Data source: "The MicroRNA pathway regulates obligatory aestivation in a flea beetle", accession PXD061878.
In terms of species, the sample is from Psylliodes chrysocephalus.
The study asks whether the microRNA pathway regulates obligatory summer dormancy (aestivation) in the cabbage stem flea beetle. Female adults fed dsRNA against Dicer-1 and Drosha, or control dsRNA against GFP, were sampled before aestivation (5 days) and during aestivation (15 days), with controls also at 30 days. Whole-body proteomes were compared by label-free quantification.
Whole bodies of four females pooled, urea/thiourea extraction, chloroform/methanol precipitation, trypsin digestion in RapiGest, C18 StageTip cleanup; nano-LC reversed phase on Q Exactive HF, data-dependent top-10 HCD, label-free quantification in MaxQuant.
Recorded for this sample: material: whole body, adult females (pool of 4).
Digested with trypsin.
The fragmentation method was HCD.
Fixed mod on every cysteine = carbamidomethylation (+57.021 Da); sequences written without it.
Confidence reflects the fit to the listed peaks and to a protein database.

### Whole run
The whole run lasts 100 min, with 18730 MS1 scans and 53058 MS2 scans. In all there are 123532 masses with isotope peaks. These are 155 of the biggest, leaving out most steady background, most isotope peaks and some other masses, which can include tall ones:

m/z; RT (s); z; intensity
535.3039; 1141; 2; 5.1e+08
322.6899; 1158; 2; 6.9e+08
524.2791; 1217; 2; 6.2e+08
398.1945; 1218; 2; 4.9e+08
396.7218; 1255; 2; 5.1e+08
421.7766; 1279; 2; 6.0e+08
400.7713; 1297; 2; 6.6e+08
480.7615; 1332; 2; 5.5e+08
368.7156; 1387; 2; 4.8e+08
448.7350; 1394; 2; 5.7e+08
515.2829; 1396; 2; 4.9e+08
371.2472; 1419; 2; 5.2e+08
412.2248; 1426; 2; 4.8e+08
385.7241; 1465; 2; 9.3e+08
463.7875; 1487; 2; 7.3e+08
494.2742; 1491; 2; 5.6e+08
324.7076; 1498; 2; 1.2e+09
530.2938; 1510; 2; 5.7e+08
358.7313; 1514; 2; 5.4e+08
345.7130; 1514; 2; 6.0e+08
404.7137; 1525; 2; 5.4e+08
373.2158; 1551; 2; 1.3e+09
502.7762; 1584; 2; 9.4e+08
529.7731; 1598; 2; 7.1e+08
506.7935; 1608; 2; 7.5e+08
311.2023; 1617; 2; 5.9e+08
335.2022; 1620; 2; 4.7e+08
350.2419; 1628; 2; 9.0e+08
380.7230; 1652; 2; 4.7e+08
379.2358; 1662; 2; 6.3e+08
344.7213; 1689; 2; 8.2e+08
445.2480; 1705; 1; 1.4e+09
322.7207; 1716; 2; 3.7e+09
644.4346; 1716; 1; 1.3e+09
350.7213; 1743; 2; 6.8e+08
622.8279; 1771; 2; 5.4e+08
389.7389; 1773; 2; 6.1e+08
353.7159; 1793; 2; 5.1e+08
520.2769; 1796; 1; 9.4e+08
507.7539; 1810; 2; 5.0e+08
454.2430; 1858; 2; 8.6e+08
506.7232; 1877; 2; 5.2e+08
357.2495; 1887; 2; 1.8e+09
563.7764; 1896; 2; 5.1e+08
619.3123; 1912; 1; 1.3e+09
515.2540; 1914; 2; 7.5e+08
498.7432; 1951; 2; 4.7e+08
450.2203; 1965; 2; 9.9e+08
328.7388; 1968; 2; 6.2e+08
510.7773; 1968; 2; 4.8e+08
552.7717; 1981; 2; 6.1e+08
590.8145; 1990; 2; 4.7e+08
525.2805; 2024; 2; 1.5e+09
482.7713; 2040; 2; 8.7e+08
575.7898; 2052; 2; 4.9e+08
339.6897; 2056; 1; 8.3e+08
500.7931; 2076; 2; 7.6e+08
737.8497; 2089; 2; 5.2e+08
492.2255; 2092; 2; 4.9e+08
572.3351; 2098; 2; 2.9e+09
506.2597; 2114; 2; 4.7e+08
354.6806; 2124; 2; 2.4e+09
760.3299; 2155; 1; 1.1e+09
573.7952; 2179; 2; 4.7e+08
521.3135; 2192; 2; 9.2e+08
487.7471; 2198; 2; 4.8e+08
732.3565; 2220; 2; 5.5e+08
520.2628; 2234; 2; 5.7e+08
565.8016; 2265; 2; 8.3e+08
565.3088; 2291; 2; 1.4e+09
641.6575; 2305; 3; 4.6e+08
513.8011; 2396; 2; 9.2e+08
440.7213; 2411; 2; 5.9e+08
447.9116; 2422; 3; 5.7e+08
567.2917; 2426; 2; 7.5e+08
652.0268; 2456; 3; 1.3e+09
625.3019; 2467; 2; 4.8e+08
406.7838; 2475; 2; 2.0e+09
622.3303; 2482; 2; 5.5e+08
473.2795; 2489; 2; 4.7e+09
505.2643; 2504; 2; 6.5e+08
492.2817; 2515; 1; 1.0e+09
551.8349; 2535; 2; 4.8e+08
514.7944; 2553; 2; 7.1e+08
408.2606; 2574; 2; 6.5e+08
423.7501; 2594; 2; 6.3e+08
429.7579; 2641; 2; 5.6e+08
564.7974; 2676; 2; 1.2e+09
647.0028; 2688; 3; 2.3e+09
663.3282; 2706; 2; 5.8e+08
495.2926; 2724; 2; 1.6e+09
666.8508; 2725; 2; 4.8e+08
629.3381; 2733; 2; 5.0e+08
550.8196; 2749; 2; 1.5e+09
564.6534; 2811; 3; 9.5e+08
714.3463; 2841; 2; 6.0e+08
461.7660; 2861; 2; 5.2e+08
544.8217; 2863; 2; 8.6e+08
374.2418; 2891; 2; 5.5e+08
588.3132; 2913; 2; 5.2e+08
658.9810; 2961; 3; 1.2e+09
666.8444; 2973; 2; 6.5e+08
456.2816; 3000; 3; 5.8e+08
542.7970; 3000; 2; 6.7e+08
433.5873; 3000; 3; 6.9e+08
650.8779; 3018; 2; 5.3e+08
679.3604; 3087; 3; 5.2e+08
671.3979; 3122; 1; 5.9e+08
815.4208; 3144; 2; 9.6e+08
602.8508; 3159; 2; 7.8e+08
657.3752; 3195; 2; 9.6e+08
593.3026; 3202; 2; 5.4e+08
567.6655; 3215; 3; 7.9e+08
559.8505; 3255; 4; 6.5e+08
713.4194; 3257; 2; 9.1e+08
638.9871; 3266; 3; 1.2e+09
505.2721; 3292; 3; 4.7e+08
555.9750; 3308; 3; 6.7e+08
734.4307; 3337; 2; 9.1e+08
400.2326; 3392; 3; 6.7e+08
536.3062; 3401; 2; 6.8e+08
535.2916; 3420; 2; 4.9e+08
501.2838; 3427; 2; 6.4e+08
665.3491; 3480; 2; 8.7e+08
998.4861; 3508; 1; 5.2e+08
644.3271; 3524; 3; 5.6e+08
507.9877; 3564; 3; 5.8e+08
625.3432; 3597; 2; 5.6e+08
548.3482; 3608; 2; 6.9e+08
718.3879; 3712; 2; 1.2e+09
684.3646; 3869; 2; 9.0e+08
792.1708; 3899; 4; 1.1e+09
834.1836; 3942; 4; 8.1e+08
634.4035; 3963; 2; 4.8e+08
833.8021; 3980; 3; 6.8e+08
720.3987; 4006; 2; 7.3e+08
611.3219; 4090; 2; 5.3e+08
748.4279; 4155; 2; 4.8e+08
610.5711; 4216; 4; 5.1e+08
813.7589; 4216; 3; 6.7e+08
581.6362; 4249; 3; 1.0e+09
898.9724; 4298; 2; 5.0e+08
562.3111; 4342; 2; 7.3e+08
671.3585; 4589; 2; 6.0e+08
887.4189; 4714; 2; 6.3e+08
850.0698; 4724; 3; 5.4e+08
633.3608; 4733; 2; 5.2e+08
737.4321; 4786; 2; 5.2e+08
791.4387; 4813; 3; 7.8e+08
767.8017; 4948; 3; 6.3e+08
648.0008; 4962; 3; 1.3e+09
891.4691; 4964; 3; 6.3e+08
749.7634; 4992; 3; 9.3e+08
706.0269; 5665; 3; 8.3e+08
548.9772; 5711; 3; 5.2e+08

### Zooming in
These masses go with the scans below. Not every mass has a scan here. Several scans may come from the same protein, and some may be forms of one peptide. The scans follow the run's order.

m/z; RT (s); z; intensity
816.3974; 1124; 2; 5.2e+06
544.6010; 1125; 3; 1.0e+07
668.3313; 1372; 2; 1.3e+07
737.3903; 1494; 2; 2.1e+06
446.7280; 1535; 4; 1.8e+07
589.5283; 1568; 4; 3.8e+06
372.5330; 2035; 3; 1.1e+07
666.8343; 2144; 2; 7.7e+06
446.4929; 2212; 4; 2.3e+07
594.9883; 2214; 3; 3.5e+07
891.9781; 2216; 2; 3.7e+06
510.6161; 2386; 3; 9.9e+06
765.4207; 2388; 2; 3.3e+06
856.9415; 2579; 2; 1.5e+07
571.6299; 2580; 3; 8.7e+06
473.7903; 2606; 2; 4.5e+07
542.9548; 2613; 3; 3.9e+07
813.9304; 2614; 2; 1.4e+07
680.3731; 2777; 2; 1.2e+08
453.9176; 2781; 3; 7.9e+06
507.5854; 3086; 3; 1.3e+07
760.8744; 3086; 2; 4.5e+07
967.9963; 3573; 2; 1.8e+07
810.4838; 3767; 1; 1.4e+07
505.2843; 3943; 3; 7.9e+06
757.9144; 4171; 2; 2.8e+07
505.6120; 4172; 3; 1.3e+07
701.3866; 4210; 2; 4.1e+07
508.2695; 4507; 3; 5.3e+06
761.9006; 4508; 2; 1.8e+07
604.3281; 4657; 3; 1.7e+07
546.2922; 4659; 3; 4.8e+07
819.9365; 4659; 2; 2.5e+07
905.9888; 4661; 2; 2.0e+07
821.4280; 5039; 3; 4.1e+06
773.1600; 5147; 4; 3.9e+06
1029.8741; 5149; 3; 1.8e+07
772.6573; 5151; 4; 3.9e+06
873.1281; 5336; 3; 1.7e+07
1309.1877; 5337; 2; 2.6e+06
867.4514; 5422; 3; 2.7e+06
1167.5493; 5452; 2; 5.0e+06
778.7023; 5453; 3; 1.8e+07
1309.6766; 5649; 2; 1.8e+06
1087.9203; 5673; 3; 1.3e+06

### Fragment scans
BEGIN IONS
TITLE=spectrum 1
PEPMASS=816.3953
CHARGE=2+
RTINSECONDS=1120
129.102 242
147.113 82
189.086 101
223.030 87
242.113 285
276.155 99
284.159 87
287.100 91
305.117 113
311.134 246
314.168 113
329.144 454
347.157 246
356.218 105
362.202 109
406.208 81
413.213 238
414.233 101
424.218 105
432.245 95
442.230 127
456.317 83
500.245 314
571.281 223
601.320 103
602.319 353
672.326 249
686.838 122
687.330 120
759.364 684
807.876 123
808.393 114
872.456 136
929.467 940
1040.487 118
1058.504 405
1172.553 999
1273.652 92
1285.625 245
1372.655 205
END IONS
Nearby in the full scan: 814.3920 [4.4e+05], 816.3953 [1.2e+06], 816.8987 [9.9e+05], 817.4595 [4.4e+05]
Putative IDs:
1. ASTSLNEGLSTASHEK, 99%
Peak labels:
129.102 → y1-H2O
147.113 → y1
189.086 → internal-ST
242.113 → b3-H2O
276.155 → y2
329.144 → b4-H2O
347.157 → b4
413.213 → y3
442.230 → b5-H2O
500.245 → y4
571.281 → y5
672.326 → y6
686.838 → y13++
759.364 → y7
807.876 → precursor-NH3++
872.456 → y8
929.467 → y9
1040.487 → y10-H2O
1058.504 → y10
1172.553 → y11
1285.625 → y12
1372.655 → y13

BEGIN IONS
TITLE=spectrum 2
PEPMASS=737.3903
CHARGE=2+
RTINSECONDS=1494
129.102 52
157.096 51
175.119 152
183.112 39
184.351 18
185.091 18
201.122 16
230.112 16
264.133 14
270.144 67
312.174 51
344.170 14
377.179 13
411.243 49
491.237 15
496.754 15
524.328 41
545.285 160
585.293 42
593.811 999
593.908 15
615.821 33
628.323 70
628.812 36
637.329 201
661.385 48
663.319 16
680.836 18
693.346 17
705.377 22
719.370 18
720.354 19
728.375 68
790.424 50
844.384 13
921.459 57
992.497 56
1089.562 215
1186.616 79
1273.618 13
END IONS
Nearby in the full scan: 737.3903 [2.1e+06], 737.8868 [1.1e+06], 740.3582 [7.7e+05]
Putative IDs:
1. LSSPPAMEHLVHR, 90%
Peak labels:
157.096 → internal-SP-CO
175.119 → y1
183.112 → b2-H2O
185.091 → internal-SP
201.122 → b2
270.144 → b3-H2O
312.174 → y2
411.243 → y3
496.754 → y8++
524.328 → y4
545.285 → y9++
585.293 → y10-NH3++
593.811 → y10++
628.323 → y11-H2O++
628.812 → y11-NH3++
637.329 → y11++
661.385 → y5
680.836 → y12++
728.375 → precursor-H2O++
790.424 → y6
921.459 → y7
992.497 → y8
1089.562 → y9
1186.616 → y10
1273.618 → y11

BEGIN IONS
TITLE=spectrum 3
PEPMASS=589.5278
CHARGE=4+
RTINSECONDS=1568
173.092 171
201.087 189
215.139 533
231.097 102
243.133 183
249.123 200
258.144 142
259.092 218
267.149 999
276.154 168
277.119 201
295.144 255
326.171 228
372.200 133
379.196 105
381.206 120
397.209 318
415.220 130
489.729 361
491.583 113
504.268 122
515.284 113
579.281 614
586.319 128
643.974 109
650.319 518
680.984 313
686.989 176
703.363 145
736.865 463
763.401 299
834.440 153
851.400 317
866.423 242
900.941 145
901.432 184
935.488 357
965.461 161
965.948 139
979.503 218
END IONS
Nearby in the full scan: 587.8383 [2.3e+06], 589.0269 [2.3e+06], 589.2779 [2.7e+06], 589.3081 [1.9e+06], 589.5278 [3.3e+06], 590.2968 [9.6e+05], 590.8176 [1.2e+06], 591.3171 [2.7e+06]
Putative IDs:
1. FFEEVNDPAKNDADEKVEEK at M+2, 90%
Peak labels:
258.144 → y2-H2O
267.149 → a2
276.154 → y2
295.144 → b2
372.200 → y6-H2O++
381.206 → y6++
491.583 → y13+++
504.268 → y4
643.974 → y17+++
686.989 → y18+++
736.865 → y13++
851.400 → y15++
900.941 → y16++
965.461 → y17++
965.948 → b17-H2O++

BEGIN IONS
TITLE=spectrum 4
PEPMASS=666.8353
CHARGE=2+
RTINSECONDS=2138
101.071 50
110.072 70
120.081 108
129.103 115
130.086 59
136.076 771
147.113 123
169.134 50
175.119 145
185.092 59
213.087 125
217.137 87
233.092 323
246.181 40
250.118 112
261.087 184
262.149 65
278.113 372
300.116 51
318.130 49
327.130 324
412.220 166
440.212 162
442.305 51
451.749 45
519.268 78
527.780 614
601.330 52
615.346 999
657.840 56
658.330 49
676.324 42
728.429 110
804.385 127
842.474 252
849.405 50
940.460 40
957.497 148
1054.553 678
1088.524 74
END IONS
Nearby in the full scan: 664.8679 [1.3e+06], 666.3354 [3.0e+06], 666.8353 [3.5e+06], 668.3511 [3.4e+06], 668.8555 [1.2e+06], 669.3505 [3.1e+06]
Putative IDs:
1. YNPDNLPTLER at M+1, 90%
Peak labels:
136.076 → immonium Y
175.119 → y1
185.092 → internal-PD-CO
213.087 → internal-PD
250.118 → a2
261.087 → b2-NH3
278.113 → b2
327.130 → internal-NPD
440.212 → internal-PDNL
519.268 → y9-NH3++
527.780 → y9++
615.346 → y5
728.429 → y6
842.474 → y7
957.497 → y8
1054.553 → y9

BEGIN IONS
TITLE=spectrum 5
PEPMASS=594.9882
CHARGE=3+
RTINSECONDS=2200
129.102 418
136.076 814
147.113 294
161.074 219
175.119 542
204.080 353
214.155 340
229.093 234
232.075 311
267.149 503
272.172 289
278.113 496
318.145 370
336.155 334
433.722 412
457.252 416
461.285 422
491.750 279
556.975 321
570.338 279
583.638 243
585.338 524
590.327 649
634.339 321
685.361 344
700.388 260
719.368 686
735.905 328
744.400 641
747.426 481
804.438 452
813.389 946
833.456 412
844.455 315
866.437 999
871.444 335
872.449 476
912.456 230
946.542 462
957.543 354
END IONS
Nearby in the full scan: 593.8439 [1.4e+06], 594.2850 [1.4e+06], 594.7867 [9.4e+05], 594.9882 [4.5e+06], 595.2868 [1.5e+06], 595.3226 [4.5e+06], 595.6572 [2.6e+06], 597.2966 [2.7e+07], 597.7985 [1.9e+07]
Putative IDs:
1. NPTAHLGLIFEEASKR, 99%
Peak labels:
175.119 → y1
433.722 → y7++
461.285 → y4
556.975 → y15+++
590.327 → y5
700.388 → y12++
719.368 → y6
735.905 → y13++
804.438 → b8
866.437 → y7

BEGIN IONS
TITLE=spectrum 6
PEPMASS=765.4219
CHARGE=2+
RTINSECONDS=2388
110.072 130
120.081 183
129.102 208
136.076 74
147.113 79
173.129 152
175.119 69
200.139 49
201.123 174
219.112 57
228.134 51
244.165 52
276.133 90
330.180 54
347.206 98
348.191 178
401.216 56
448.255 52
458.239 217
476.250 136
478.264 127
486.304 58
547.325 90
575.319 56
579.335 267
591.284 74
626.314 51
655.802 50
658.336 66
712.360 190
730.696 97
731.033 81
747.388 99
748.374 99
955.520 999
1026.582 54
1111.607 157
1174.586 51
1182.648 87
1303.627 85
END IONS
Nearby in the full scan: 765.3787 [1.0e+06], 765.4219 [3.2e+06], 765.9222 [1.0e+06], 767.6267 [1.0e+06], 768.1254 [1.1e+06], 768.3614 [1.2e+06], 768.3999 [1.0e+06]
Putative IDs:
1. SLFAGVPSLGDNKPK, 99%
Peak labels:
120.081 → immonium F
129.102 → y1-H2O
147.113 → y1
173.129 → a2
201.123 → b2
219.112 → internal-FA
228.134 → internal-AGV
244.165 → y2
276.133 → internal-FAG
330.180 → b3-H2O
348.191 → b3
401.216 → b4-H2O
448.255 → a5
458.239 → b5-H2O
476.250 → b5
478.264 → y9++
486.304 → y4
547.325 → a6
575.319 → b6
955.520 → y9
1111.607 → y11
1182.648 → y12

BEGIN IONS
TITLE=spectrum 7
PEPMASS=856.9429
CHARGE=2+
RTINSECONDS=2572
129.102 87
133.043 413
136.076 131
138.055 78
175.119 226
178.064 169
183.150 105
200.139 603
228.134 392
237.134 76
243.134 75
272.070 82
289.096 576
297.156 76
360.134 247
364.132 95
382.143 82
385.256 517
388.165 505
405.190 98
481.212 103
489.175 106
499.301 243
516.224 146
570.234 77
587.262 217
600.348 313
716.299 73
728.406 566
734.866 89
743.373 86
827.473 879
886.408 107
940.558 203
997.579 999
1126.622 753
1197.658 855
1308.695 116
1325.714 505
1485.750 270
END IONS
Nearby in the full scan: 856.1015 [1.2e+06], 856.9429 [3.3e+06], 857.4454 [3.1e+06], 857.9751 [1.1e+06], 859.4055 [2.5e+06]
Putative IDs:
1. NLCQAEGIVQTNPLR, 99%
Peak labels:
133.043 → immonium C(cam)
175.119 → y1
200.139 → a2
228.134 → b2
289.096 → internal-CQ
360.134 → internal-CQA
385.256 → y3
388.165 → b3
489.175 → internal-CQAE
499.301 → y4
516.224 → b4
570.234 → b5-NH3
587.262 → b5
600.348 → y5
716.299 → b6
728.406 → y6
734.866 → y13-NH3++
743.373 → y13++
827.473 → y7
886.408 → b8
940.558 → y8
997.579 → y9
1126.622 → y10
1197.658 → y11
1308.695 → y12-NH3
1325.714 → y12
1485.750 → y13

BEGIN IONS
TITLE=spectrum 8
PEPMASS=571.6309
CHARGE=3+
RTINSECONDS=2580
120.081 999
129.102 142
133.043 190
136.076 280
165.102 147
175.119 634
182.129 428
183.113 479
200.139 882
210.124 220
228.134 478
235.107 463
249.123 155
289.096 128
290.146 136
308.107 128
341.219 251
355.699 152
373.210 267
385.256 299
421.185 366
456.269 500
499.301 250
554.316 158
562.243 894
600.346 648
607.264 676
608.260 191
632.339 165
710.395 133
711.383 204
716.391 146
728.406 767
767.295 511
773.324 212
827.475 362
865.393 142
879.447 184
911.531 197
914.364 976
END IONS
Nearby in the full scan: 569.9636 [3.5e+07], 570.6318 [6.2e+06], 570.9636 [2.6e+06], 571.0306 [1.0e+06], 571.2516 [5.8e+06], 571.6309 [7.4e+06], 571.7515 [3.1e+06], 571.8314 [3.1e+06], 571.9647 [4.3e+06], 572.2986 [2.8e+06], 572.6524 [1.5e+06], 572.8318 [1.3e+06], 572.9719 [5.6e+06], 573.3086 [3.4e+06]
Same neutral mass as scan 7, at another charge and at about the same time. Recurring here: that scan's b2, y1, y3, y4, y5, y6 and y7.
Putative IDs:
1. NLCQAEGIVQTNPLR, 99%
Peak labels:
133.043 → immonium C(cam)
175.119 → y1
200.139 → a2
210.124 → b2-H2O
228.134 → b2
341.219 → internal-IVQ
355.699 → y6-H2O++
385.256 → y3
499.301 → y4
600.346 → y5
710.395 → y6-H2O
711.383 → y6-NH3
728.406 → y6
773.324 → b7
827.475 → y7

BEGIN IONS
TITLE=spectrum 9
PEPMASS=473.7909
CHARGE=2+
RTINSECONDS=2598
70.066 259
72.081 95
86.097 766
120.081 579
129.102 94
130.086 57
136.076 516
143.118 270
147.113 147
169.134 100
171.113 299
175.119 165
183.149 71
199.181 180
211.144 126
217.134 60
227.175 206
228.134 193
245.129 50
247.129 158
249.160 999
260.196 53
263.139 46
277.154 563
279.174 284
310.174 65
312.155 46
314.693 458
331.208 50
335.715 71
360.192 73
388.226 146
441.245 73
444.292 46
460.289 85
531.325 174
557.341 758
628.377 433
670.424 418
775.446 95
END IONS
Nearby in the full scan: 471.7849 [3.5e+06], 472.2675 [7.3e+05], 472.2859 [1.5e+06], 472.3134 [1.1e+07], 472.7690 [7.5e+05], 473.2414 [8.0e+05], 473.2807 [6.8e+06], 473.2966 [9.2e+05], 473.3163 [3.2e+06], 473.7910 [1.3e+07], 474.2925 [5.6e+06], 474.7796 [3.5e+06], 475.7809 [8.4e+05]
Putative IDs:
1. YILPTLAR, 95%
Peak labels:
70.066 → immonium P
86.097 → immonium L/I
136.076 → immonium Y
175.119 → y1
183.149 → internal-LP-CO
199.181 → internal-IL-CO
211.144 → internal-LP
227.175 → internal-IL
249.160 → a2
277.154 → b2
279.174 → y5++
335.715 → y6++
460.289 → y4
557.341 → y5
670.424 → y6

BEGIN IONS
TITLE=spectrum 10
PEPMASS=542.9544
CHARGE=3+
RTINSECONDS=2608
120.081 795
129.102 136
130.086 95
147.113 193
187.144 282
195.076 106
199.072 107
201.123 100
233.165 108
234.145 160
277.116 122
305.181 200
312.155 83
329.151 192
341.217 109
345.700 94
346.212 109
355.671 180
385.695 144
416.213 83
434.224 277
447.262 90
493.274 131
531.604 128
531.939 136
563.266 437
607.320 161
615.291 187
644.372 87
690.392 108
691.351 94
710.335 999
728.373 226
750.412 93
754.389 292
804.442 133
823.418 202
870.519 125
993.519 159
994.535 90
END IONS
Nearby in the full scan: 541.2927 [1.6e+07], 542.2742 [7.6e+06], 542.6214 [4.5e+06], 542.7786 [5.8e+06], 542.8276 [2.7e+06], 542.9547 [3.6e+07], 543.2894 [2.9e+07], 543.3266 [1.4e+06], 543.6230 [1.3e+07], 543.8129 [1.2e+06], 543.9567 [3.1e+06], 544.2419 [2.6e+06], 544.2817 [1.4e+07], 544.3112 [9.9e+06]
Against scan 5, this peptide measures about 156.10 Da lighter. Recurring here: scan 5's b8. Moved by the same mass, divided by the ion's charge: scan 5's y4 to 305.181 (y3 here), y5 to 434.224 (y4 here), y6 to 563.266 (y5 here), y7 to 710.335 (y6 here), y7++ to 355.671 (y6++ here).
Putative IDs:
1. NPTAHLGLIFEEASK, 99%
Peak labels:
120.081 → immonium F
129.102 → y1-H2O
130.086 → y1-NH3
147.113 → y1
195.076 → b2-NH3
234.145 → y2
277.116 → internal-FE
305.181 → y3
355.671 → y6++
416.213 → y4-H2O
434.224 → y4
563.266 → y5
691.351 → b7
710.335 → y6
804.442 → b8
823.418 → y7
993.519 → y9

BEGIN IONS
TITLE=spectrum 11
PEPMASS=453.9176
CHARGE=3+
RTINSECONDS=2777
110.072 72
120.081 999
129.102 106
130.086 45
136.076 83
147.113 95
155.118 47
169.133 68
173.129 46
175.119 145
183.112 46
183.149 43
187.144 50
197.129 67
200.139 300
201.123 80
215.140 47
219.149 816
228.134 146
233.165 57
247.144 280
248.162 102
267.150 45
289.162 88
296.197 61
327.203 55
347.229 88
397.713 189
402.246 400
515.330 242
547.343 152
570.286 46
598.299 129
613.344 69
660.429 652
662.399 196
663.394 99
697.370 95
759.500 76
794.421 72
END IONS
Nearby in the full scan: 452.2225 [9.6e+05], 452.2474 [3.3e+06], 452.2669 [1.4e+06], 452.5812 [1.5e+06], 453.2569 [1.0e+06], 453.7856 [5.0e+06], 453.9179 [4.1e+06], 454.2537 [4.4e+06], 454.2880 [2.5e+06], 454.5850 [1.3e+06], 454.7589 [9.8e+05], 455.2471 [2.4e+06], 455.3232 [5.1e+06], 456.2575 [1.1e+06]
Putative IDs:
1. NIVNEQFILNR, 99%
Peak labels:
120.081 → immonium F
175.119 → y1
200.139 → a2
228.134 → b2
289.162 → y2
327.203 → b3
402.246 → y3
515.330 → y4
570.286 → b5
662.399 → y5

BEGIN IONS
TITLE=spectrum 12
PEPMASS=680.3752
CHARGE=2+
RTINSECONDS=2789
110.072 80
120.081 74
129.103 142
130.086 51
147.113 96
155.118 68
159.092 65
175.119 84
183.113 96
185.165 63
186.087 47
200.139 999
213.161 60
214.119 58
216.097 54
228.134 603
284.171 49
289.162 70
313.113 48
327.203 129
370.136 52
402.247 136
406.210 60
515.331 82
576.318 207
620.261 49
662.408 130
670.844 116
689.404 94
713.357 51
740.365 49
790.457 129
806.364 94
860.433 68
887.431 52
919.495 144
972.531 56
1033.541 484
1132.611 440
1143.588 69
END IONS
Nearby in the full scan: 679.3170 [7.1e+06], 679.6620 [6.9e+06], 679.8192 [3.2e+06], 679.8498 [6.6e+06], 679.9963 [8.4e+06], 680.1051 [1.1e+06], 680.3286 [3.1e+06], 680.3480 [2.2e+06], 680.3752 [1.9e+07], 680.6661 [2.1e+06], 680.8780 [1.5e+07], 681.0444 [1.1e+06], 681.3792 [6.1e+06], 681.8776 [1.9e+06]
Same neutral mass as scan 11, in a different charge state and at about the same time. Recurring here: scan 11's b2, b3, y1, y2, y3 and y4.
Putative IDs:
1. NIVNEQFILNR, 99%
Peak labels:
120.081 → immonium F
175.119 → y1
185.165 → internal-IV-CO
200.139 → a2
213.161 → internal-IV
214.119 → internal-VN
228.134 → b2
289.162 → y2
327.203 → b3
402.247 → y3
515.331 → y4
790.457 → y6
919.495 → y7
1033.541 → y8
1132.611 → y9

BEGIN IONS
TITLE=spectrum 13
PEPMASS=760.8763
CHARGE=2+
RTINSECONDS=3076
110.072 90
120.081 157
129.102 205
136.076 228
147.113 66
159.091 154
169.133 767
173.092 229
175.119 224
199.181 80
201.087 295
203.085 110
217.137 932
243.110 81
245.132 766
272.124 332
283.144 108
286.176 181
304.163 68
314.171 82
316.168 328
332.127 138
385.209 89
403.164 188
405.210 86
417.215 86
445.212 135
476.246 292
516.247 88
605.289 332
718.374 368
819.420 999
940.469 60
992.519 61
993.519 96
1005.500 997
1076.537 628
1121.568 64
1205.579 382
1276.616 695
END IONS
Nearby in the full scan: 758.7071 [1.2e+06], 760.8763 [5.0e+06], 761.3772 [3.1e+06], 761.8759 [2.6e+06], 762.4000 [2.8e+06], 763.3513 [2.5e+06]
Putative IDs:
1. LMAEAWTLEATER, 99%
Peak labels:
159.091 → immonium W
173.092 → internal-AT
175.119 → y1
201.087 → internal-AE
203.085 → internal-MA
217.137 → a2
245.132 → b2
272.124 → internal-AEA
304.163 → y2
314.171 → internal-LEA
316.168 → b3
332.127 → internal-MAE
403.164 → internal-MAEA
405.210 → y3
417.215 → a4
445.212 → b4
476.246 → y4
516.247 → b5
605.289 → y5
718.374 → y6
819.420 → y7
1005.500 → y8
1076.537 → y9
1205.579 → y10
1276.616 → y11

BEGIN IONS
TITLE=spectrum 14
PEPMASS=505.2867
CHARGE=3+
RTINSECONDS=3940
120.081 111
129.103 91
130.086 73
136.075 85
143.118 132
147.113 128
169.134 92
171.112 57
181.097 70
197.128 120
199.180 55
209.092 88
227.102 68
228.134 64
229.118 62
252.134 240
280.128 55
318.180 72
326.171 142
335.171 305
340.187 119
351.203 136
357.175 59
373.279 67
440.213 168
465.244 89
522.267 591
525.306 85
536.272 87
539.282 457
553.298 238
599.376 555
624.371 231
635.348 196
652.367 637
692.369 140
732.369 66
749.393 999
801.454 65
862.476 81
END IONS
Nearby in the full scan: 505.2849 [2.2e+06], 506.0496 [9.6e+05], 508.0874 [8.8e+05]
Putative IDs:
1. VPVENLLGGLGNGFK, 99%
Peak labels:
120.081 → immonium F
129.103 → y1-H2O
130.086 → y1-NH3
143.118 → internal-LG-CO
147.113 → y1
169.134 → a2
171.112 → internal-LG
197.128 → b2
228.134 → internal-NL
229.118 → internal-VE
318.180 → y6++
326.171 → internal-PVE
351.203 → y3
357.175 → internal-ENL
440.213 → internal-PVEN
465.244 → y4
522.267 → y5
539.282 → b5
553.298 → internal-PVENL
624.371 → a6
635.348 → y6
652.367 → b6
692.369 → y7
732.369 → y8-NH3
749.393 → y8
862.476 → y9

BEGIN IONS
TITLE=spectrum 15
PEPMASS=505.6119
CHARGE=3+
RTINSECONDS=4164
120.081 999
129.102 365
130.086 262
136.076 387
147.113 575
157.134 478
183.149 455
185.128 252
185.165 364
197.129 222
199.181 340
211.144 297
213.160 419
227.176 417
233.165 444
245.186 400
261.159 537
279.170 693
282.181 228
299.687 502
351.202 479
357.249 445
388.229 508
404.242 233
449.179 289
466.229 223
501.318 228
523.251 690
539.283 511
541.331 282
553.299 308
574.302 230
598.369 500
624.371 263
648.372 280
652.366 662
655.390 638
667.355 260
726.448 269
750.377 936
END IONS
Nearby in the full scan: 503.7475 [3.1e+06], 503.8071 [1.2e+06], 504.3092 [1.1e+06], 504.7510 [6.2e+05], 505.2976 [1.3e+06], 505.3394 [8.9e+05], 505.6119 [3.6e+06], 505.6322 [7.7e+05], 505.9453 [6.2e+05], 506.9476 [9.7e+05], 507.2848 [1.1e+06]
Relative to scan 14, this peptide measures about 0.98 Da heavier. The peaks in common include scan 14's b2, b5, b6, y1 and y3. Moved by the same mass: that scan's y4 to 466.229, y5 to 523.251, y8 to 750.377.
Putative IDs:
1. VPVENLLGGLGN[Deamidated]GFK, 99%
Peak labels:
120.081 → immonium F
129.102 → y1-H2O
130.086 → y1-NH3
147.113 → y1
197.129 → b2
351.202 → y3
466.229 → y4
523.251 → y5
539.283 → b5
553.299 → internal-PVENL
624.371 → a6
652.366 → b6
750.377 → y8

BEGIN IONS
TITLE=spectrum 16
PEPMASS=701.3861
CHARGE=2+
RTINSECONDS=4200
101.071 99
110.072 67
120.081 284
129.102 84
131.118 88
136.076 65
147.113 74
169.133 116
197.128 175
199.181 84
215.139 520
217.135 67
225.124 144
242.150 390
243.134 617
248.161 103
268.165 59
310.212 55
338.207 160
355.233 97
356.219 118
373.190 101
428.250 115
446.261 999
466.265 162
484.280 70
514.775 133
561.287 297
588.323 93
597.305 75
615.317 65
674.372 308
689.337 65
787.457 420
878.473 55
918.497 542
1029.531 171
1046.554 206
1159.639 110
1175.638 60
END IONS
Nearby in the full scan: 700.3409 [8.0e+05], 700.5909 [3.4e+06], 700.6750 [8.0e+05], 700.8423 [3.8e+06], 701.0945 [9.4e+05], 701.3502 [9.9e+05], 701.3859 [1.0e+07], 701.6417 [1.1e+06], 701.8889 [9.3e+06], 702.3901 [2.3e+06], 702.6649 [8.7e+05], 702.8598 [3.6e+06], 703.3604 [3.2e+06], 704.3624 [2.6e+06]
Putative IDs:
1. ELLQMLIDPTTK, 99%
Peak labels:
101.071 → immonium Q
129.102 → y1-H2O
147.113 → y1
215.139 → a2
225.124 → b2-H2O
242.150 → internal-LQ
243.134 → b2
248.161 → y2
338.207 → b3-H2O
355.233 → internal-LLQ
356.219 → b3
373.190 → internal-LQM
428.250 → y4-H2O
446.261 → y4
466.265 → b4-H2O
484.280 → b4
514.775 → y9-H2O++
561.287 → y5
597.305 → b5-H2O
615.317 → b5
674.372 → y6
787.457 → y7
918.497 → y8
1029.531 → y9-NH3
1046.554 → y9
1159.639 → y10

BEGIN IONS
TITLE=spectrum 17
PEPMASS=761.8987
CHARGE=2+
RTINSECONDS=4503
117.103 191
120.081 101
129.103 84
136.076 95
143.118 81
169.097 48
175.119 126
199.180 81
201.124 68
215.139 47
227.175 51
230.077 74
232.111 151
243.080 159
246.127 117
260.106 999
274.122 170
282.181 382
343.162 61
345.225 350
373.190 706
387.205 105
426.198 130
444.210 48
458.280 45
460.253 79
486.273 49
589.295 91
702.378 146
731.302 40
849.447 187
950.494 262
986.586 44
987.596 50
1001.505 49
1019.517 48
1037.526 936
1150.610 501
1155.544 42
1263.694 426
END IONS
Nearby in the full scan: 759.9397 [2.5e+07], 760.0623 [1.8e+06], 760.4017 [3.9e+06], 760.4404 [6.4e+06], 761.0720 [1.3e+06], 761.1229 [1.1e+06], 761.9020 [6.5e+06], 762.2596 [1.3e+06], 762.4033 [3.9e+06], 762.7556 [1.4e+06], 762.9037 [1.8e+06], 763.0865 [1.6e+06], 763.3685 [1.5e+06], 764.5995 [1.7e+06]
Putative IDs:
1. VCLISTFLEDGLR, 99%
Peak labels:
120.081 → immonium F
175.119 → y1
199.180 → internal-LI-CO
201.124 → internal-IS
227.175 → internal-LI
232.111 → a2
246.127 → internal-CL-CO
260.106 → b2
274.122 → internal-CL
345.225 → y3
373.190 → b3
387.205 → internal-CLI
458.280 → a4
460.253 → y4
486.273 → b4
589.295 → y5
702.378 → y6
849.447 → y7
950.494 → y8
1019.517 → y9-H2O
1037.526 → y9
1150.610 → y10
1263.694 → y11

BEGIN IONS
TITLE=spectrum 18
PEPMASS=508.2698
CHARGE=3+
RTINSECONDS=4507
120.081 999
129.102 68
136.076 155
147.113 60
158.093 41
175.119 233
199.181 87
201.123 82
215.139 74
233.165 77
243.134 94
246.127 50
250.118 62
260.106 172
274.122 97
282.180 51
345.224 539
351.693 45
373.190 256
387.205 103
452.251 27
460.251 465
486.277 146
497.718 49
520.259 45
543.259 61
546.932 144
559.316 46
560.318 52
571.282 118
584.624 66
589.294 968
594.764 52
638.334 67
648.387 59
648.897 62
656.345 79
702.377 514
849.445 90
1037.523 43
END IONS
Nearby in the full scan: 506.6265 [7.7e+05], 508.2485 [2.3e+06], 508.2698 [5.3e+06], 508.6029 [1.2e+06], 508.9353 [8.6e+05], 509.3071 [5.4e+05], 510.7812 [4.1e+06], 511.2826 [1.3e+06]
Same neutral mass as scan 17, in a different charge state and at about the same time. Recurring here: that scan's b4, y1, y3, y4, y5, y6, y7 and y9.
Putative IDs:
1. VCLISTFLEDGLR, 99%
Peak labels:
120.081 → immonium F
158.093 → y1-NH3
175.119 → y1
201.123 → internal-IS
215.139 → internal-LE-CO
243.134 → internal-LE
246.127 → internal-CL-CO
260.106 → b2
274.122 → internal-CL
345.224 → y3
351.693 → y6++
373.190 → b3
387.205 → internal-CLI
460.251 → y4
486.277 → b4
571.282 → y5-H2O
589.294 → y5
656.345 → b6-H2O
702.377 → y6
849.445 → y7
1037.523 → y9

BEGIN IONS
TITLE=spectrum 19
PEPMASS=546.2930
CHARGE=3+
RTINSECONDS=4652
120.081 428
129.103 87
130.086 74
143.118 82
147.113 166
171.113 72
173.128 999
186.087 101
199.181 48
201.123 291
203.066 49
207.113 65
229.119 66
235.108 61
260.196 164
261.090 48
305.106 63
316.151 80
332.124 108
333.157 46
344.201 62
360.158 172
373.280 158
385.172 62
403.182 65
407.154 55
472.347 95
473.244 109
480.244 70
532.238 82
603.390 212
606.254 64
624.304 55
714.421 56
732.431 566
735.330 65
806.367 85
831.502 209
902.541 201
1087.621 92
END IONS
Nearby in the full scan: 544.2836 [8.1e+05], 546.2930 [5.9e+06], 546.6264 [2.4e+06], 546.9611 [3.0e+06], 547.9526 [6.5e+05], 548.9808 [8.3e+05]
Putative IDs:
1. SIDSFGQAVEMVLIK, 99%
Peak labels:
120.081 → immonium F
129.103 → y1-H2O
130.086 → y1-NH3
143.118 → internal-AV-CO
147.113 → y1
171.113 → internal-AV
173.128 → a2
186.087 → internal-GQ
201.123 → b2
203.066 → internal-DS
207.113 → internal-SF-CO
229.119 → internal-ID
235.108 → internal-SF
260.196 → y2
261.090 → internal-EM
316.151 → b3
333.157 → internal-FGQ
344.201 → internal-MVL
360.158 → internal-VEM
373.280 → y3
385.172 → b4-H2O
403.182 → b4
407.154 → internal-DSFG
472.347 → y4
473.244 → internal-EMVL
532.238 → b5-H2O
603.390 → y5
714.421 → y6-H2O
732.431 → y6
735.330 → b7
806.367 → b8
831.502 → y7
902.541 → y8
1087.621 → y10

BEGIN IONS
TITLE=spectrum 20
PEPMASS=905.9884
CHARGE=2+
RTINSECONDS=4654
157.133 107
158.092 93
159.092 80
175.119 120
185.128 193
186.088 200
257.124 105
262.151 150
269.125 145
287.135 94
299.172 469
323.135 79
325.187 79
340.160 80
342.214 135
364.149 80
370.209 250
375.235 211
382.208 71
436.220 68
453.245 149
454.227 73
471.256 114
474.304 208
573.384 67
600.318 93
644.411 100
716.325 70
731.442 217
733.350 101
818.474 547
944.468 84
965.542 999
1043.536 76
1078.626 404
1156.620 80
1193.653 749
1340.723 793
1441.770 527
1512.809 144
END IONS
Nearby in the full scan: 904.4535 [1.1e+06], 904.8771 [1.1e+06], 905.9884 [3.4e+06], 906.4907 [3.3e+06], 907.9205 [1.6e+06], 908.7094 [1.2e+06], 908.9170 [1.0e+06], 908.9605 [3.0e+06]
Putative IDs:
1. LANATFDIFSSAVVLSR, 99%
Peak labels:
157.133 → a2
158.092 → y1-NH3
175.119 → y1
185.128 → b2
186.088 → internal-AN
257.124 → internal-ANA
262.151 → y2
269.125 → internal-NAT-H2O
287.135 → internal-NAT
299.172 → b3
342.214 → a4
364.149 → internal-TFD
370.209 → b4
375.235 → y3
453.245 → b5-H2O
454.227 → b5-NH3
471.256 → b5
474.304 → y4
600.318 → b6-H2O
644.411 → y6
716.325 → b7-NH3
731.442 → y7
733.350 → b7
818.474 → y8
965.542 → y9
1078.626 → y10
1193.653 → y11
1340.723 → y12
1441.770 → y13
1512.809 → y14

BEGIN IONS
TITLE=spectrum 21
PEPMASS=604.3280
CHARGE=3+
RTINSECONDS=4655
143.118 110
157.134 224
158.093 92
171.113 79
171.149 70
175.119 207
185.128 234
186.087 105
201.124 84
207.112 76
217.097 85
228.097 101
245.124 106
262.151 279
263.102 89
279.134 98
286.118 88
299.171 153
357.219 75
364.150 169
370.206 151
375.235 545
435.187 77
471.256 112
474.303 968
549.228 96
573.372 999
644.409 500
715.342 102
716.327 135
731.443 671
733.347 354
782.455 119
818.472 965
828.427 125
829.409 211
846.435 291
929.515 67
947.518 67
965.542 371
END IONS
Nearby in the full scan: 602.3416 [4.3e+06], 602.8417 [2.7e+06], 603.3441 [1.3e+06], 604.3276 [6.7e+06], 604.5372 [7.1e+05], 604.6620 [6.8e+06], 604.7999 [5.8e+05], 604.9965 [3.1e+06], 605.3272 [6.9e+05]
The same neutral mass as scan 20, in a different charge state and at about the same time. Shared peaks include that scan's y1, y2, y3, y4, y6, y7, y8 and y9.
Putative IDs:
1. LANATFDIFSSAVVLSR, 99%
Peak labels:
143.118 → internal-AV-CO
157.134 → a2
158.093 → y1-NH3
171.113 → internal-AV
175.119 → y1
185.128 → b2
186.087 → internal-AN
201.124 → internal-LS
245.124 → y2-NH3
262.151 → y2
263.102 → internal-FD
299.171 → b3
364.150 → internal-TFD
370.206 → b4
375.235 → y3
435.187 → internal-ATFD
471.256 → b5
474.303 → y4
573.372 → y5
644.409 → y6
715.342 → b7-H2O
716.327 → b7-NH3
731.443 → y7
733.347 → b7
818.472 → y8
828.427 → b8-H2O
829.409 → b8-NH3
846.435 → b8
965.542 → y9

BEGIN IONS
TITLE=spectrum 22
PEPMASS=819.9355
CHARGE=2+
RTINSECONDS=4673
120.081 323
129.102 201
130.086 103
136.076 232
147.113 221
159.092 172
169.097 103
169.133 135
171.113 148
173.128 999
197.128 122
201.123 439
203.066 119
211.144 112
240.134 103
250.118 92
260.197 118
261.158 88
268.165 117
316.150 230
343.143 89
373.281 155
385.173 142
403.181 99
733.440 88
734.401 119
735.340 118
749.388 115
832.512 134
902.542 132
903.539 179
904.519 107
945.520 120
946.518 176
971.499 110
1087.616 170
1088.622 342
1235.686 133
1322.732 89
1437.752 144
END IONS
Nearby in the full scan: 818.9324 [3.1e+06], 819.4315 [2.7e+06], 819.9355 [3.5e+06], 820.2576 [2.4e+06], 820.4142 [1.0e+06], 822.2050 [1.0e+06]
Putative IDs:
1. SIDSFGQAVEMVLIK at M+2, 99%
Peak labels:
120.081 → immonium F
129.102 → y1-H2O
130.086 → y1-NH3
147.113 → y1
171.113 → internal-AV
173.128 → a2
201.123 → b2
203.066 → internal-DS
260.197 → y2
316.150 → b3
373.281 → y3
385.173 → b4-H2O
403.181 → b4
902.542 → y8
903.539 → y8 iso1
1087.616 → y10
1088.622 → y10 iso1

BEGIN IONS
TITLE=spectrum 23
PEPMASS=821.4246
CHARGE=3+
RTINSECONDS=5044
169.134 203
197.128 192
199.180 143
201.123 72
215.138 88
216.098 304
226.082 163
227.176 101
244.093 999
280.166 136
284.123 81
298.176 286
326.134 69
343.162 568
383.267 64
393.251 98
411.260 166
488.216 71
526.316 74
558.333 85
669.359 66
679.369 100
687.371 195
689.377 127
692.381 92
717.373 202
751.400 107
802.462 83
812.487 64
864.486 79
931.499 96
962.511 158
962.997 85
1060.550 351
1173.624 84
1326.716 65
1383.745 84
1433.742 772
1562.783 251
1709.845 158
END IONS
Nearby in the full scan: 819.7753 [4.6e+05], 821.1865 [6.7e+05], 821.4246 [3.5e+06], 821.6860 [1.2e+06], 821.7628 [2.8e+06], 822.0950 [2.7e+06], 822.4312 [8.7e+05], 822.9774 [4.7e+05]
Putative IDs:
1. NEVPVTLFEPYIEEIYTHLR, 99%
Peak labels:
169.134 → internal-VP-CO
197.128 → internal-VP
201.123 → internal-VT
215.138 → internal-TL
216.098 → a2
226.082 → b2-H2O
244.093 → b2
280.166 → internal-PVT-H2O
298.176 → internal-PVT
326.134 → b3-NH3
343.162 → b3
411.260 → internal-PVTL
526.316 → y4
687.371 → internal-PVTLFE
689.377 → y5
717.373 → y11++
802.462 → y6
931.499 → y7
1060.550 → y8
1173.624 → y9
1433.742 → y11
1562.783 → y12
1709.845 → y13

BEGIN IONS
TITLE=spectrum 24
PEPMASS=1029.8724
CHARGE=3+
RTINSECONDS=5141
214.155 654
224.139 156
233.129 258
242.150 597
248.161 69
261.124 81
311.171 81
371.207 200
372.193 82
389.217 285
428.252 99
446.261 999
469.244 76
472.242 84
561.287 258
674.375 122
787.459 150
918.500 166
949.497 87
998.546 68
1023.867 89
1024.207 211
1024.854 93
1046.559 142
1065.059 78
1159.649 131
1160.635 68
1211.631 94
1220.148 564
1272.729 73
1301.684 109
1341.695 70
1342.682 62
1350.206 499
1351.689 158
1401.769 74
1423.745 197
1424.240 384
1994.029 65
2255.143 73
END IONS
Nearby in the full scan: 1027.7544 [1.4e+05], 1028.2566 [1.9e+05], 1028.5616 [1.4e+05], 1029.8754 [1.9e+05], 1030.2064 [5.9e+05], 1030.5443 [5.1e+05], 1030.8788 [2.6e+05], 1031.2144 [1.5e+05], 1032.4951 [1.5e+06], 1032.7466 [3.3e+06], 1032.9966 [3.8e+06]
Relative to scan 16, this peptide measures about 1685.84 Da heavier. Shared peaks include scan 16's y2, y4, y5, y6, y7, y8, y9 and y10.
Putative IDs:
1. QIFPYPNVLNDEQKELLQMLIDPTTK, 99%
Peak labels:
214.155 → a2
224.139 → b2-H2O
233.129 → internal-PY-CO
242.150 → b2
248.161 → y2
261.124 → internal-PY
311.171 → internal-PNV
371.207 → b3-H2O
372.193 → b3-NH3
389.217 → b3
428.252 → y4-H2O
446.261 → y4
469.244 → b4-NH3
561.287 → y5
674.375 → y6
787.459 → y7
918.500 → y8
949.497 → y24+++
1023.867 → precursor-H2O+++
1024.207 → precursor-NH3+++
1046.559 → y9
1065.059 → y18++
1159.649 → y10
1211.631 → y21-NH3++
1220.148 → y21++
1272.729 → y11
1301.684 → y22++
1341.695 → y23-NH3++
1350.206 → y23++
1401.769 → y12
1423.745 → y24++
1424.240 → y24++ iso1

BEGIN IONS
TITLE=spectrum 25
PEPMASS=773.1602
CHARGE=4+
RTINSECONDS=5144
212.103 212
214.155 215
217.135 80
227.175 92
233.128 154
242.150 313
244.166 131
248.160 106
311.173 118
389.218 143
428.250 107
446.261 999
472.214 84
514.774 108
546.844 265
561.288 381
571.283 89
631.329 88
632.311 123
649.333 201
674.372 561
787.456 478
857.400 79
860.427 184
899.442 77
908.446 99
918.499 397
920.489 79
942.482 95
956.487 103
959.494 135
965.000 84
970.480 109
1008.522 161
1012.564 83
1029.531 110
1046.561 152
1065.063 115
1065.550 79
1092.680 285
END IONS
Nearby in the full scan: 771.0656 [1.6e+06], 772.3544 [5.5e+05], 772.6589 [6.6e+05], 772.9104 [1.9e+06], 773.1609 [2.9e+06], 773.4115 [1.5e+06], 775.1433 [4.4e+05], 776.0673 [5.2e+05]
Putative IDs:
1. QIFPYPNVLNDEQKELLQMLIDPTTK at M+2, 99%
Peak labels:
212.103 → internal-PN
214.155 → a2
227.175 → internal-LL
242.150 → b2
248.160 → y2
311.173 → internal-PNV
389.218 → b3
428.250 → y4-H2O
446.261 → y4
514.774 → y9-H2O++
561.288 → y5
631.329 → b5-H2O
632.311 → b5-NH3
649.333 → b5
674.372 → y6
787.456 → y7
860.427 → b7
899.442 → b15-H2O++
908.446 → b15++
918.499 → y8
942.482 → b8-NH3
956.487 → b16-NH3++
959.494 → b8
965.000 → b16++
1008.522 → y17++
1029.531 → y9-NH3
1046.561 → y9
1065.063 → y18++

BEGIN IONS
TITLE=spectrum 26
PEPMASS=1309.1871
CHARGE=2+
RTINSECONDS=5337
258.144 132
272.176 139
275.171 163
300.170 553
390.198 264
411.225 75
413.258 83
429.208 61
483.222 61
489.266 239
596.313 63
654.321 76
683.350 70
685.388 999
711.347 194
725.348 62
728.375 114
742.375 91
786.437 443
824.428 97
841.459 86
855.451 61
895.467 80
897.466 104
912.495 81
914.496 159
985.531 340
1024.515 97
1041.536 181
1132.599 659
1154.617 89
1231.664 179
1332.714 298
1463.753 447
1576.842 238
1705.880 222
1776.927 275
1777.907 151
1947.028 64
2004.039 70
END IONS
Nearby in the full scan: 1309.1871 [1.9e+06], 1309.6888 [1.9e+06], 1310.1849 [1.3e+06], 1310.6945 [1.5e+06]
Putative IDs:
1. IWISNGGLAEIMTVFAQTPVVDQK, 99%
Peak labels:
258.144 → y2-NH3
272.176 → a2
275.171 → y2
300.170 → b2
390.198 → y3
411.225 → internal-PVVD
413.258 → b3
489.266 → y4
596.313 → b5-H2O
654.321 → b6-NH3
685.388 → y6
711.347 → b7-NH3
728.375 → b7
786.437 → y7
824.428 → b8-NH3
841.459 → b8
895.467 → b9-NH3
897.466 → y8-NH3
912.495 → b9
914.496 → y8
985.531 → y9
1024.515 → b10-NH3
1041.536 → b10
1132.599 → y10
1154.617 → b11
1231.664 → y11
1332.714 → y12
1463.753 → y13
1576.842 → y14
1705.880 → y15
1776.927 → y16
1947.028 → y18
2004.039 → y19

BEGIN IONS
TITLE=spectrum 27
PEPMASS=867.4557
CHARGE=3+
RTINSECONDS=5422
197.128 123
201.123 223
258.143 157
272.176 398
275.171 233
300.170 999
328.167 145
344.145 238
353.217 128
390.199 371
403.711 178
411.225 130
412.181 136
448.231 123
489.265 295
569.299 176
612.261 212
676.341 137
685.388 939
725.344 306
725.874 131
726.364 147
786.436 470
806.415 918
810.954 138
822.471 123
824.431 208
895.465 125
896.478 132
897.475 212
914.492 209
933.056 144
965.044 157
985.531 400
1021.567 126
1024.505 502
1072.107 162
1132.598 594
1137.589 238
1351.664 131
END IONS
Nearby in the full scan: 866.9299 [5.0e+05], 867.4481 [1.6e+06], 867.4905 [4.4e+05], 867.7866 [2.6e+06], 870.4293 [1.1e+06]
Compared with scan 26, this peptide measures about 17.01 Da lighter. Shared peaks include scan 26's y2, y3, y4, y6, y7, y8, y9 and y10. Shifted by that mass: scan 26's b8 to 824.431, b9 to 895.465, b10 to 1024.505, b11 to 1137.589.
Putative IDs:
1. IWISN[Ammonia-loss]GGLAEIMTVFAQTPVVDQK, 70%
Peak labels:
197.128 → internal-PV
201.123 → internal-IS
258.143 → y2-NH3
272.176 → a2
275.171 → y2
300.170 → b2
390.199 → y3
411.225 → internal-PVVD
489.265 → y4
685.388 → y6
786.436 → y7
806.415 → b8-H2O
824.431 → b8
895.465 → b9
896.478 → y8-H2O
897.475 → y8-NH3
914.492 → y8
985.531 → y9
1024.505 → b10
1132.598 → y10
1137.589 → b11
1351.664 → b13-H2O

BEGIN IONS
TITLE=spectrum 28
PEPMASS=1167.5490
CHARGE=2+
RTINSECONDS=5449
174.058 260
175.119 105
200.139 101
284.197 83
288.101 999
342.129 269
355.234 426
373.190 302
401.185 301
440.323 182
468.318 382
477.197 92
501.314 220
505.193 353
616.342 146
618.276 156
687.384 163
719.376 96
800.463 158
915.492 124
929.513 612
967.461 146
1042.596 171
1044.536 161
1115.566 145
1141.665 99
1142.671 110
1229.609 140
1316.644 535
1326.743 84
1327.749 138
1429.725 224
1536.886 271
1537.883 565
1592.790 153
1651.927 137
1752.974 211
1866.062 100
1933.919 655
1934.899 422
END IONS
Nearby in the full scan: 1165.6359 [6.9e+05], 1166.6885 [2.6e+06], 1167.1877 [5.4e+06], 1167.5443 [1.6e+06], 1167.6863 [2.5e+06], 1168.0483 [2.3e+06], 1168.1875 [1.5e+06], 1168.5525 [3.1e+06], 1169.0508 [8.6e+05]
Putative IDs:
1. [Acetyl]-MNIPDEYISNAEDLADNVIR, 99%
Peak labels:
174.058 → b1
175.119 → y1
288.101 → b2
342.129 → internal-PDE
373.190 → a3
401.185 → b3
501.314 → y4
505.193 → internal-PDEY
616.342 → y5
618.276 → internal-PDEYI
687.384 → y6
800.463 → y7
915.492 → y8
967.461 → y17++
1044.536 → y9
1115.566 → y10
1229.609 → y11
1316.644 → y12
1429.725 → y13
1592.790 → y14
1933.919 → y17

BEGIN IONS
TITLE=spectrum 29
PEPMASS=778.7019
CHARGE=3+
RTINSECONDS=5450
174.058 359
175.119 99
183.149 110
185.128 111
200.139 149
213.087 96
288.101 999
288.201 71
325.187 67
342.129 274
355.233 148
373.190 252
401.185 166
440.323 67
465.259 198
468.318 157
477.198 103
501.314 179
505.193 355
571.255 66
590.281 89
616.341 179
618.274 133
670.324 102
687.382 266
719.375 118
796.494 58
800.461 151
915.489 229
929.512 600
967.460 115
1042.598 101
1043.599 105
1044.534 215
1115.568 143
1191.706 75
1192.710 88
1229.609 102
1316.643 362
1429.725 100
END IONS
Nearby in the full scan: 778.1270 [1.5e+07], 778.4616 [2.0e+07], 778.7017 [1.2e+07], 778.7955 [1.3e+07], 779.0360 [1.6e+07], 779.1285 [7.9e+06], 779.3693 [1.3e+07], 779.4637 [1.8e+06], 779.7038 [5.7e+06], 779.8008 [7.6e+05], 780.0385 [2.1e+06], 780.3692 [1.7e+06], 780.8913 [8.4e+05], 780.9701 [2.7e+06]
Same neutral mass as scan 28, at another charge and at about the same time. The peaks in common include scan 28's y7, y8, y9, y10, y11, y12, y13 and y17++.
Putative IDs:
1. [Acetyl]-MNIPDEYISNAEDLADNVIR, 99%
Peak labels:
174.058 → b1
175.119 → y1
185.128 → internal-LA
213.087 → internal-PD
288.101 → b2
288.201 → y2
325.187 → internal-NIP
342.129 → internal-PDE
373.190 → a3
401.185 → b3
501.314 → y4
505.193 → internal-PDEY
616.341 → y5
618.274 → internal-PDEYI
687.382 → y6
800.461 → y7
915.489 → y8
967.460 → y17++
1044.534 → y9
1115.568 → y10
1229.609 → y11
1316.643 → y12
1429.725 → y13

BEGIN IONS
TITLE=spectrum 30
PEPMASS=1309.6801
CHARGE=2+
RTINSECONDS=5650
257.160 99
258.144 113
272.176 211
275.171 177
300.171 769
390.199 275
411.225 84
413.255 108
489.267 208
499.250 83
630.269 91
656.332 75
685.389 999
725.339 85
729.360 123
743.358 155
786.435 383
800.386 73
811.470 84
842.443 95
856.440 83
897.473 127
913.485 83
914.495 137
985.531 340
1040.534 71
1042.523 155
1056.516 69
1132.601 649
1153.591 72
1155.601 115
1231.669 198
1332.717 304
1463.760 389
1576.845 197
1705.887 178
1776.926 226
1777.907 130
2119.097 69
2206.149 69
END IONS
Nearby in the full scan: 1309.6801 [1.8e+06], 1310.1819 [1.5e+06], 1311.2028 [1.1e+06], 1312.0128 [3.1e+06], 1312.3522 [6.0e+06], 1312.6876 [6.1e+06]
Relative to scan 26, the neutral mass is about 0.99 Da heavier. Recurring here: that scan's y9, y10, y11, y12, y13, y14, y15 and y16. Shifted by that mass: scan 26's b7 to 729.360, b8 to 842.443, b9 to 913.485, b10 to 1042.523, b11 to 1155.601.
Putative IDs:
1. IWISN[Deamidated]GGLAEIMTVFAQTPVVDQK, 95%
Peak labels:
257.160 → y2-H2O
258.144 → y2-NH3
272.176 → a2
275.171 → y2
300.171 → b2
390.199 → y3
411.225 → internal-PVVD
413.255 → b3
489.267 → y4
685.389 → y6
729.360 → b7
786.435 → y7
842.443 → b8
897.473 → y8-NH3
913.485 → b9
914.495 → y8
985.531 → y9
1042.523 → b10
1132.601 → y10
1155.601 → b11
1231.669 → y11
1332.717 → y12
1463.760 → y13
1576.845 → y14
1705.887 → y15
1776.926 → y16

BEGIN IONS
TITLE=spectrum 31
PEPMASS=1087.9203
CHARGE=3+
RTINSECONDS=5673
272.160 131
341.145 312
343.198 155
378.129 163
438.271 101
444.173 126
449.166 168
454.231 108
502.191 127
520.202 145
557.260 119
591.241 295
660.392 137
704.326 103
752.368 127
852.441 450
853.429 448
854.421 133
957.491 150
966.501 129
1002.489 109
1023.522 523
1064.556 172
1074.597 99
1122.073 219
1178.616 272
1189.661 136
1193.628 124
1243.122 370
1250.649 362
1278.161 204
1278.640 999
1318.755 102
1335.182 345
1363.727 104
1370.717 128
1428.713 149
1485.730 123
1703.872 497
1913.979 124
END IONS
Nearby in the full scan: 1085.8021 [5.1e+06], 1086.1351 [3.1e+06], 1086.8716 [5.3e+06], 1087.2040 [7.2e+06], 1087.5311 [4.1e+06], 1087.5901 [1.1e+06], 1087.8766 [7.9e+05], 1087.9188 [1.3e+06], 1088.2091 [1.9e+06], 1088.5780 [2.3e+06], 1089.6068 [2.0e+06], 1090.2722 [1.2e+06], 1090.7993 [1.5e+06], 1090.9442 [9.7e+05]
Putative IDs:
1. SLAALWDLGAFALQVPQDLGGLGLTNTQYAR at M+2, 90%
Peak labels:
272.160 → b3
341.145 → internal-PQD
343.198 → b4
438.271 → b5-H2O
454.231 → internal-PQDL
752.368 → y6
852.441 → y16++
957.491 → y18-NH3++
966.501 → y8
1023.522 → y9
1193.628 → y11
1250.649 → y12
1363.727 → y13
1703.872 → y16
1913.979 → y18-NH3

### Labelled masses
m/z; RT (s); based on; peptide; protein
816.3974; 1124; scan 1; ASTSLNEGLSTASHEK; Very long-chain specific acyl-CoA dehydrogenase, mitochondrial (A0A9P0CMP5)
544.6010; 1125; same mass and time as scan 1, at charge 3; ASTSLNEGLSTASHEK; Very long-chain specific acyl-CoA dehydrogenase, mitochondrial (A0A9P0CMP5)
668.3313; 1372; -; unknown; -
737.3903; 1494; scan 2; LSSPPAMEHLVHR; Very long-chain specific acyl-CoA dehydrogenase, mitochondrial (A0A9P0CMP5)
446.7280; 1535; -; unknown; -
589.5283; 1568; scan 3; FFEEVNDPAKNDADEKVEEK at M+2; Very long-chain specific acyl-CoA dehydrogenase, mitochondrial (A0A9P0CMP5)
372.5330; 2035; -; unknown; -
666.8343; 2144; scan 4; YNPDNLPTLER at M+1; Eukaryotic translation initiation factor 3 subunit K (A0A9P0CS99)
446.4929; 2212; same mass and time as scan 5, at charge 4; NPTAHLGLIFEEASKR; Very long-chain specific acyl-CoA dehydrogenase, mitochondrial (A0A9P0CMP5)
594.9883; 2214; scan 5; NPTAHLGLIFEEASKR; Very long-chain specific acyl-CoA dehydrogenase, mitochondrial (A0A9P0CMP5)
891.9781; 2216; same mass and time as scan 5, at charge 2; NPTAHLGLIFEEASKR; Very long-chain specific acyl-CoA dehydrogenase, mitochondrial (A0A9P0CMP5)
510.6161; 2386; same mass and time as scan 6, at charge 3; SLFAGVPSLGDNKPK; Cargo transport protein erv29 (A0A9P0CET8)
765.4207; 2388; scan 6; SLFAGVPSLGDNKPK; Cargo transport protein erv29 (A0A9P0CET8)
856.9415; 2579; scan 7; NLCQAEGIVQTNPLR; Very long-chain specific acyl-CoA dehydrogenase, mitochondrial (A0A9P0CMP5)
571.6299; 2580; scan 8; NLCQAEGIVQTNPLR; Very long-chain specific acyl-CoA dehydrogenase, mitochondrial (A0A9P0CMP5)
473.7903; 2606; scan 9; YILPTLAR; Cargo transport protein erv29 (A0A9P0CET8)
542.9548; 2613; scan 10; NPTAHLGLIFEEASK; Very long-chain specific acyl-CoA dehydrogenase, mitochondrial (A0A9P0CMP5)
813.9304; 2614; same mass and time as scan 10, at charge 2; NPTAHLGLIFEEASK; Very long-chain specific acyl-CoA dehydrogenase, mitochondrial (A0A9P0CMP5)
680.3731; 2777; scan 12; NIVNEQFILNR; Very long-chain specific acyl-CoA dehydrogenase, mitochondrial (A0A9P0CMP5)
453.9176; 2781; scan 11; NIVNEQFILNR; Very long-chain specific acyl-CoA dehydrogenase, mitochondrial (A0A9P0CMP5)
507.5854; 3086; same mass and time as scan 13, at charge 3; LMAEAWTLEATER; Very long-chain specific acyl-CoA dehydrogenase, mitochondrial (A0A9P0CMP5)
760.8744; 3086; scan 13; LMAEAWTLEATER; Very long-chain specific acyl-CoA dehydrogenase, mitochondrial (A0A9P0CMP5)
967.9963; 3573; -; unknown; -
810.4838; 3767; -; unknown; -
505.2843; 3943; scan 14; VPVENLLGGLGNGFK; Very long-chain specific acyl-CoA dehydrogenase, mitochondrial (A0A9P0CMP5)
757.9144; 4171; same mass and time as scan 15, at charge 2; VPVENLLGGLGN[Deamidated]GFK; Very long-chain specific acyl-CoA dehydrogenase, mitochondrial (A0A9P0CMP5)
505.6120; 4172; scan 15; VPVENLLGGLGN[Deamidated]GFK; Very long-chain specific acyl-CoA dehydrogenase, mitochondrial (A0A9P0CMP5)
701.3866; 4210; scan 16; ELLQMLIDPTTK; Very long-chain specific acyl-CoA dehydrogenase, mitochondrial (A0A9P0CMP5)
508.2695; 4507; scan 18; VCLISTFLEDGLR; Cargo transport protein erv29 (A0A9P0CET8)
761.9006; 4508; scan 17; VCLISTFLEDGLR; Cargo transport protein erv29 (A0A9P0CET8)
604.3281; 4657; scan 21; LANATFDIFSSAVVLSR; Very long-chain specific acyl-CoA dehydrogenase, mitochondrial (A0A9P0CMP5)
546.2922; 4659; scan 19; SIDSFGQAVEMVLIK; Very long-chain specific acyl-CoA dehydrogenase, mitochondrial (A0A9P0CMP5)
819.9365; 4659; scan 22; SIDSFGQAVEMVLIK at M+2; Very long-chain specific acyl-CoA dehydrogenase, mitochondrial (A0A9P0CMP5)
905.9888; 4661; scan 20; LANATFDIFSSAVVLSR; Very long-chain specific acyl-CoA dehydrogenase, mitochondrial (A0A9P0CMP5)
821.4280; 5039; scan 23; NEVPVTLFEPYIEEIYTHLR; G protein-coupled receptor kinase (A0A9P0CEM9)
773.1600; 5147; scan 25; QIFPYPNVLNDEQKELLQMLIDPTTK at M+2; Very long-chain specific acyl-CoA dehydrogenase, mitochondrial (A0A9P0CMP5)
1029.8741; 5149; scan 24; QIFPYPNVLNDEQKELLQMLIDPTTK; Very long-chain specific acyl-CoA dehydrogenase, mitochondrial (A0A9P0CMP5)
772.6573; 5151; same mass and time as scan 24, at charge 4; QIFPYPNVLNDEQKELLQMLIDPTTK; Very long-chain specific acyl-CoA dehydrogenase, mitochondrial (A0A9P0CMP5)
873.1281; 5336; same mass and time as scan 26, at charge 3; IWISNGGLAEIMTVFAQTPVVDQK; Very long-chain specific acyl-CoA dehydrogenase, mitochondrial (A0A9P0CMP5)
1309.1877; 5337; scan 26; IWISNGGLAEIMTVFAQTPVVDQK; Very long-chain specific acyl-CoA dehydrogenase, mitochondrial (A0A9P0CMP5)
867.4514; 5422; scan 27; IWISN[Ammonia-loss]GGLAEIMTVFAQTPVVDQK (uncertain); Very long-chain specific acyl-CoA dehydrogenase, mitochondrial (A0A9P0CMP5), if the peptide is right
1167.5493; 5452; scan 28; [Acetyl]-MNIPDEYISNAEDLADNVIR; Cargo transport protein erv29 (A0A9P0CET8)
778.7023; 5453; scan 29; [Acetyl]-MNIPDEYISNAEDLADNVIR; Cargo transport protein erv29 (A0A9P0CET8)
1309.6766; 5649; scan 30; IWISN[Deamidated]GGLAEIMTVFAQTPVVDQK; Very long-chain specific acyl-CoA dehydrogenase, mitochondrial (A0A9P0CMP5)
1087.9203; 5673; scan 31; SLAALWDLGAFALQVPQDLGGLGLTNTQYAR at M+2; Very long-chain specific acyl-CoA dehydrogenase, mitochondrial (A0A9P0CMP5)

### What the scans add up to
- Scans 1, 2, 3, 5, 7, 8, 10, 11, 12, 13, 14, 15, 16, 19, 20, 21, 22, 24, 25, 26, 30 and 31: 15 peptides of Very long-chain specific acyl-CoA dehydrogenase, mitochondrial (PSYICH_LOCUS4411, A0A9P0CMP5). These scans cover residues 63-139, 224-247, 293-307, 469-484, 491-503, 515-529, 533-589 and 615-629 of its 630 residues. Scan 27 may belong here too.
- Scans 6, 9, 17, 18, 28 and 29: 4 peptides of Cargo transport protein erv29 (PSYICH_LOCUS2232, A0A9P0CET8). These scans cover residues 1-20, 24-44 and 141-155 of its 270 residues.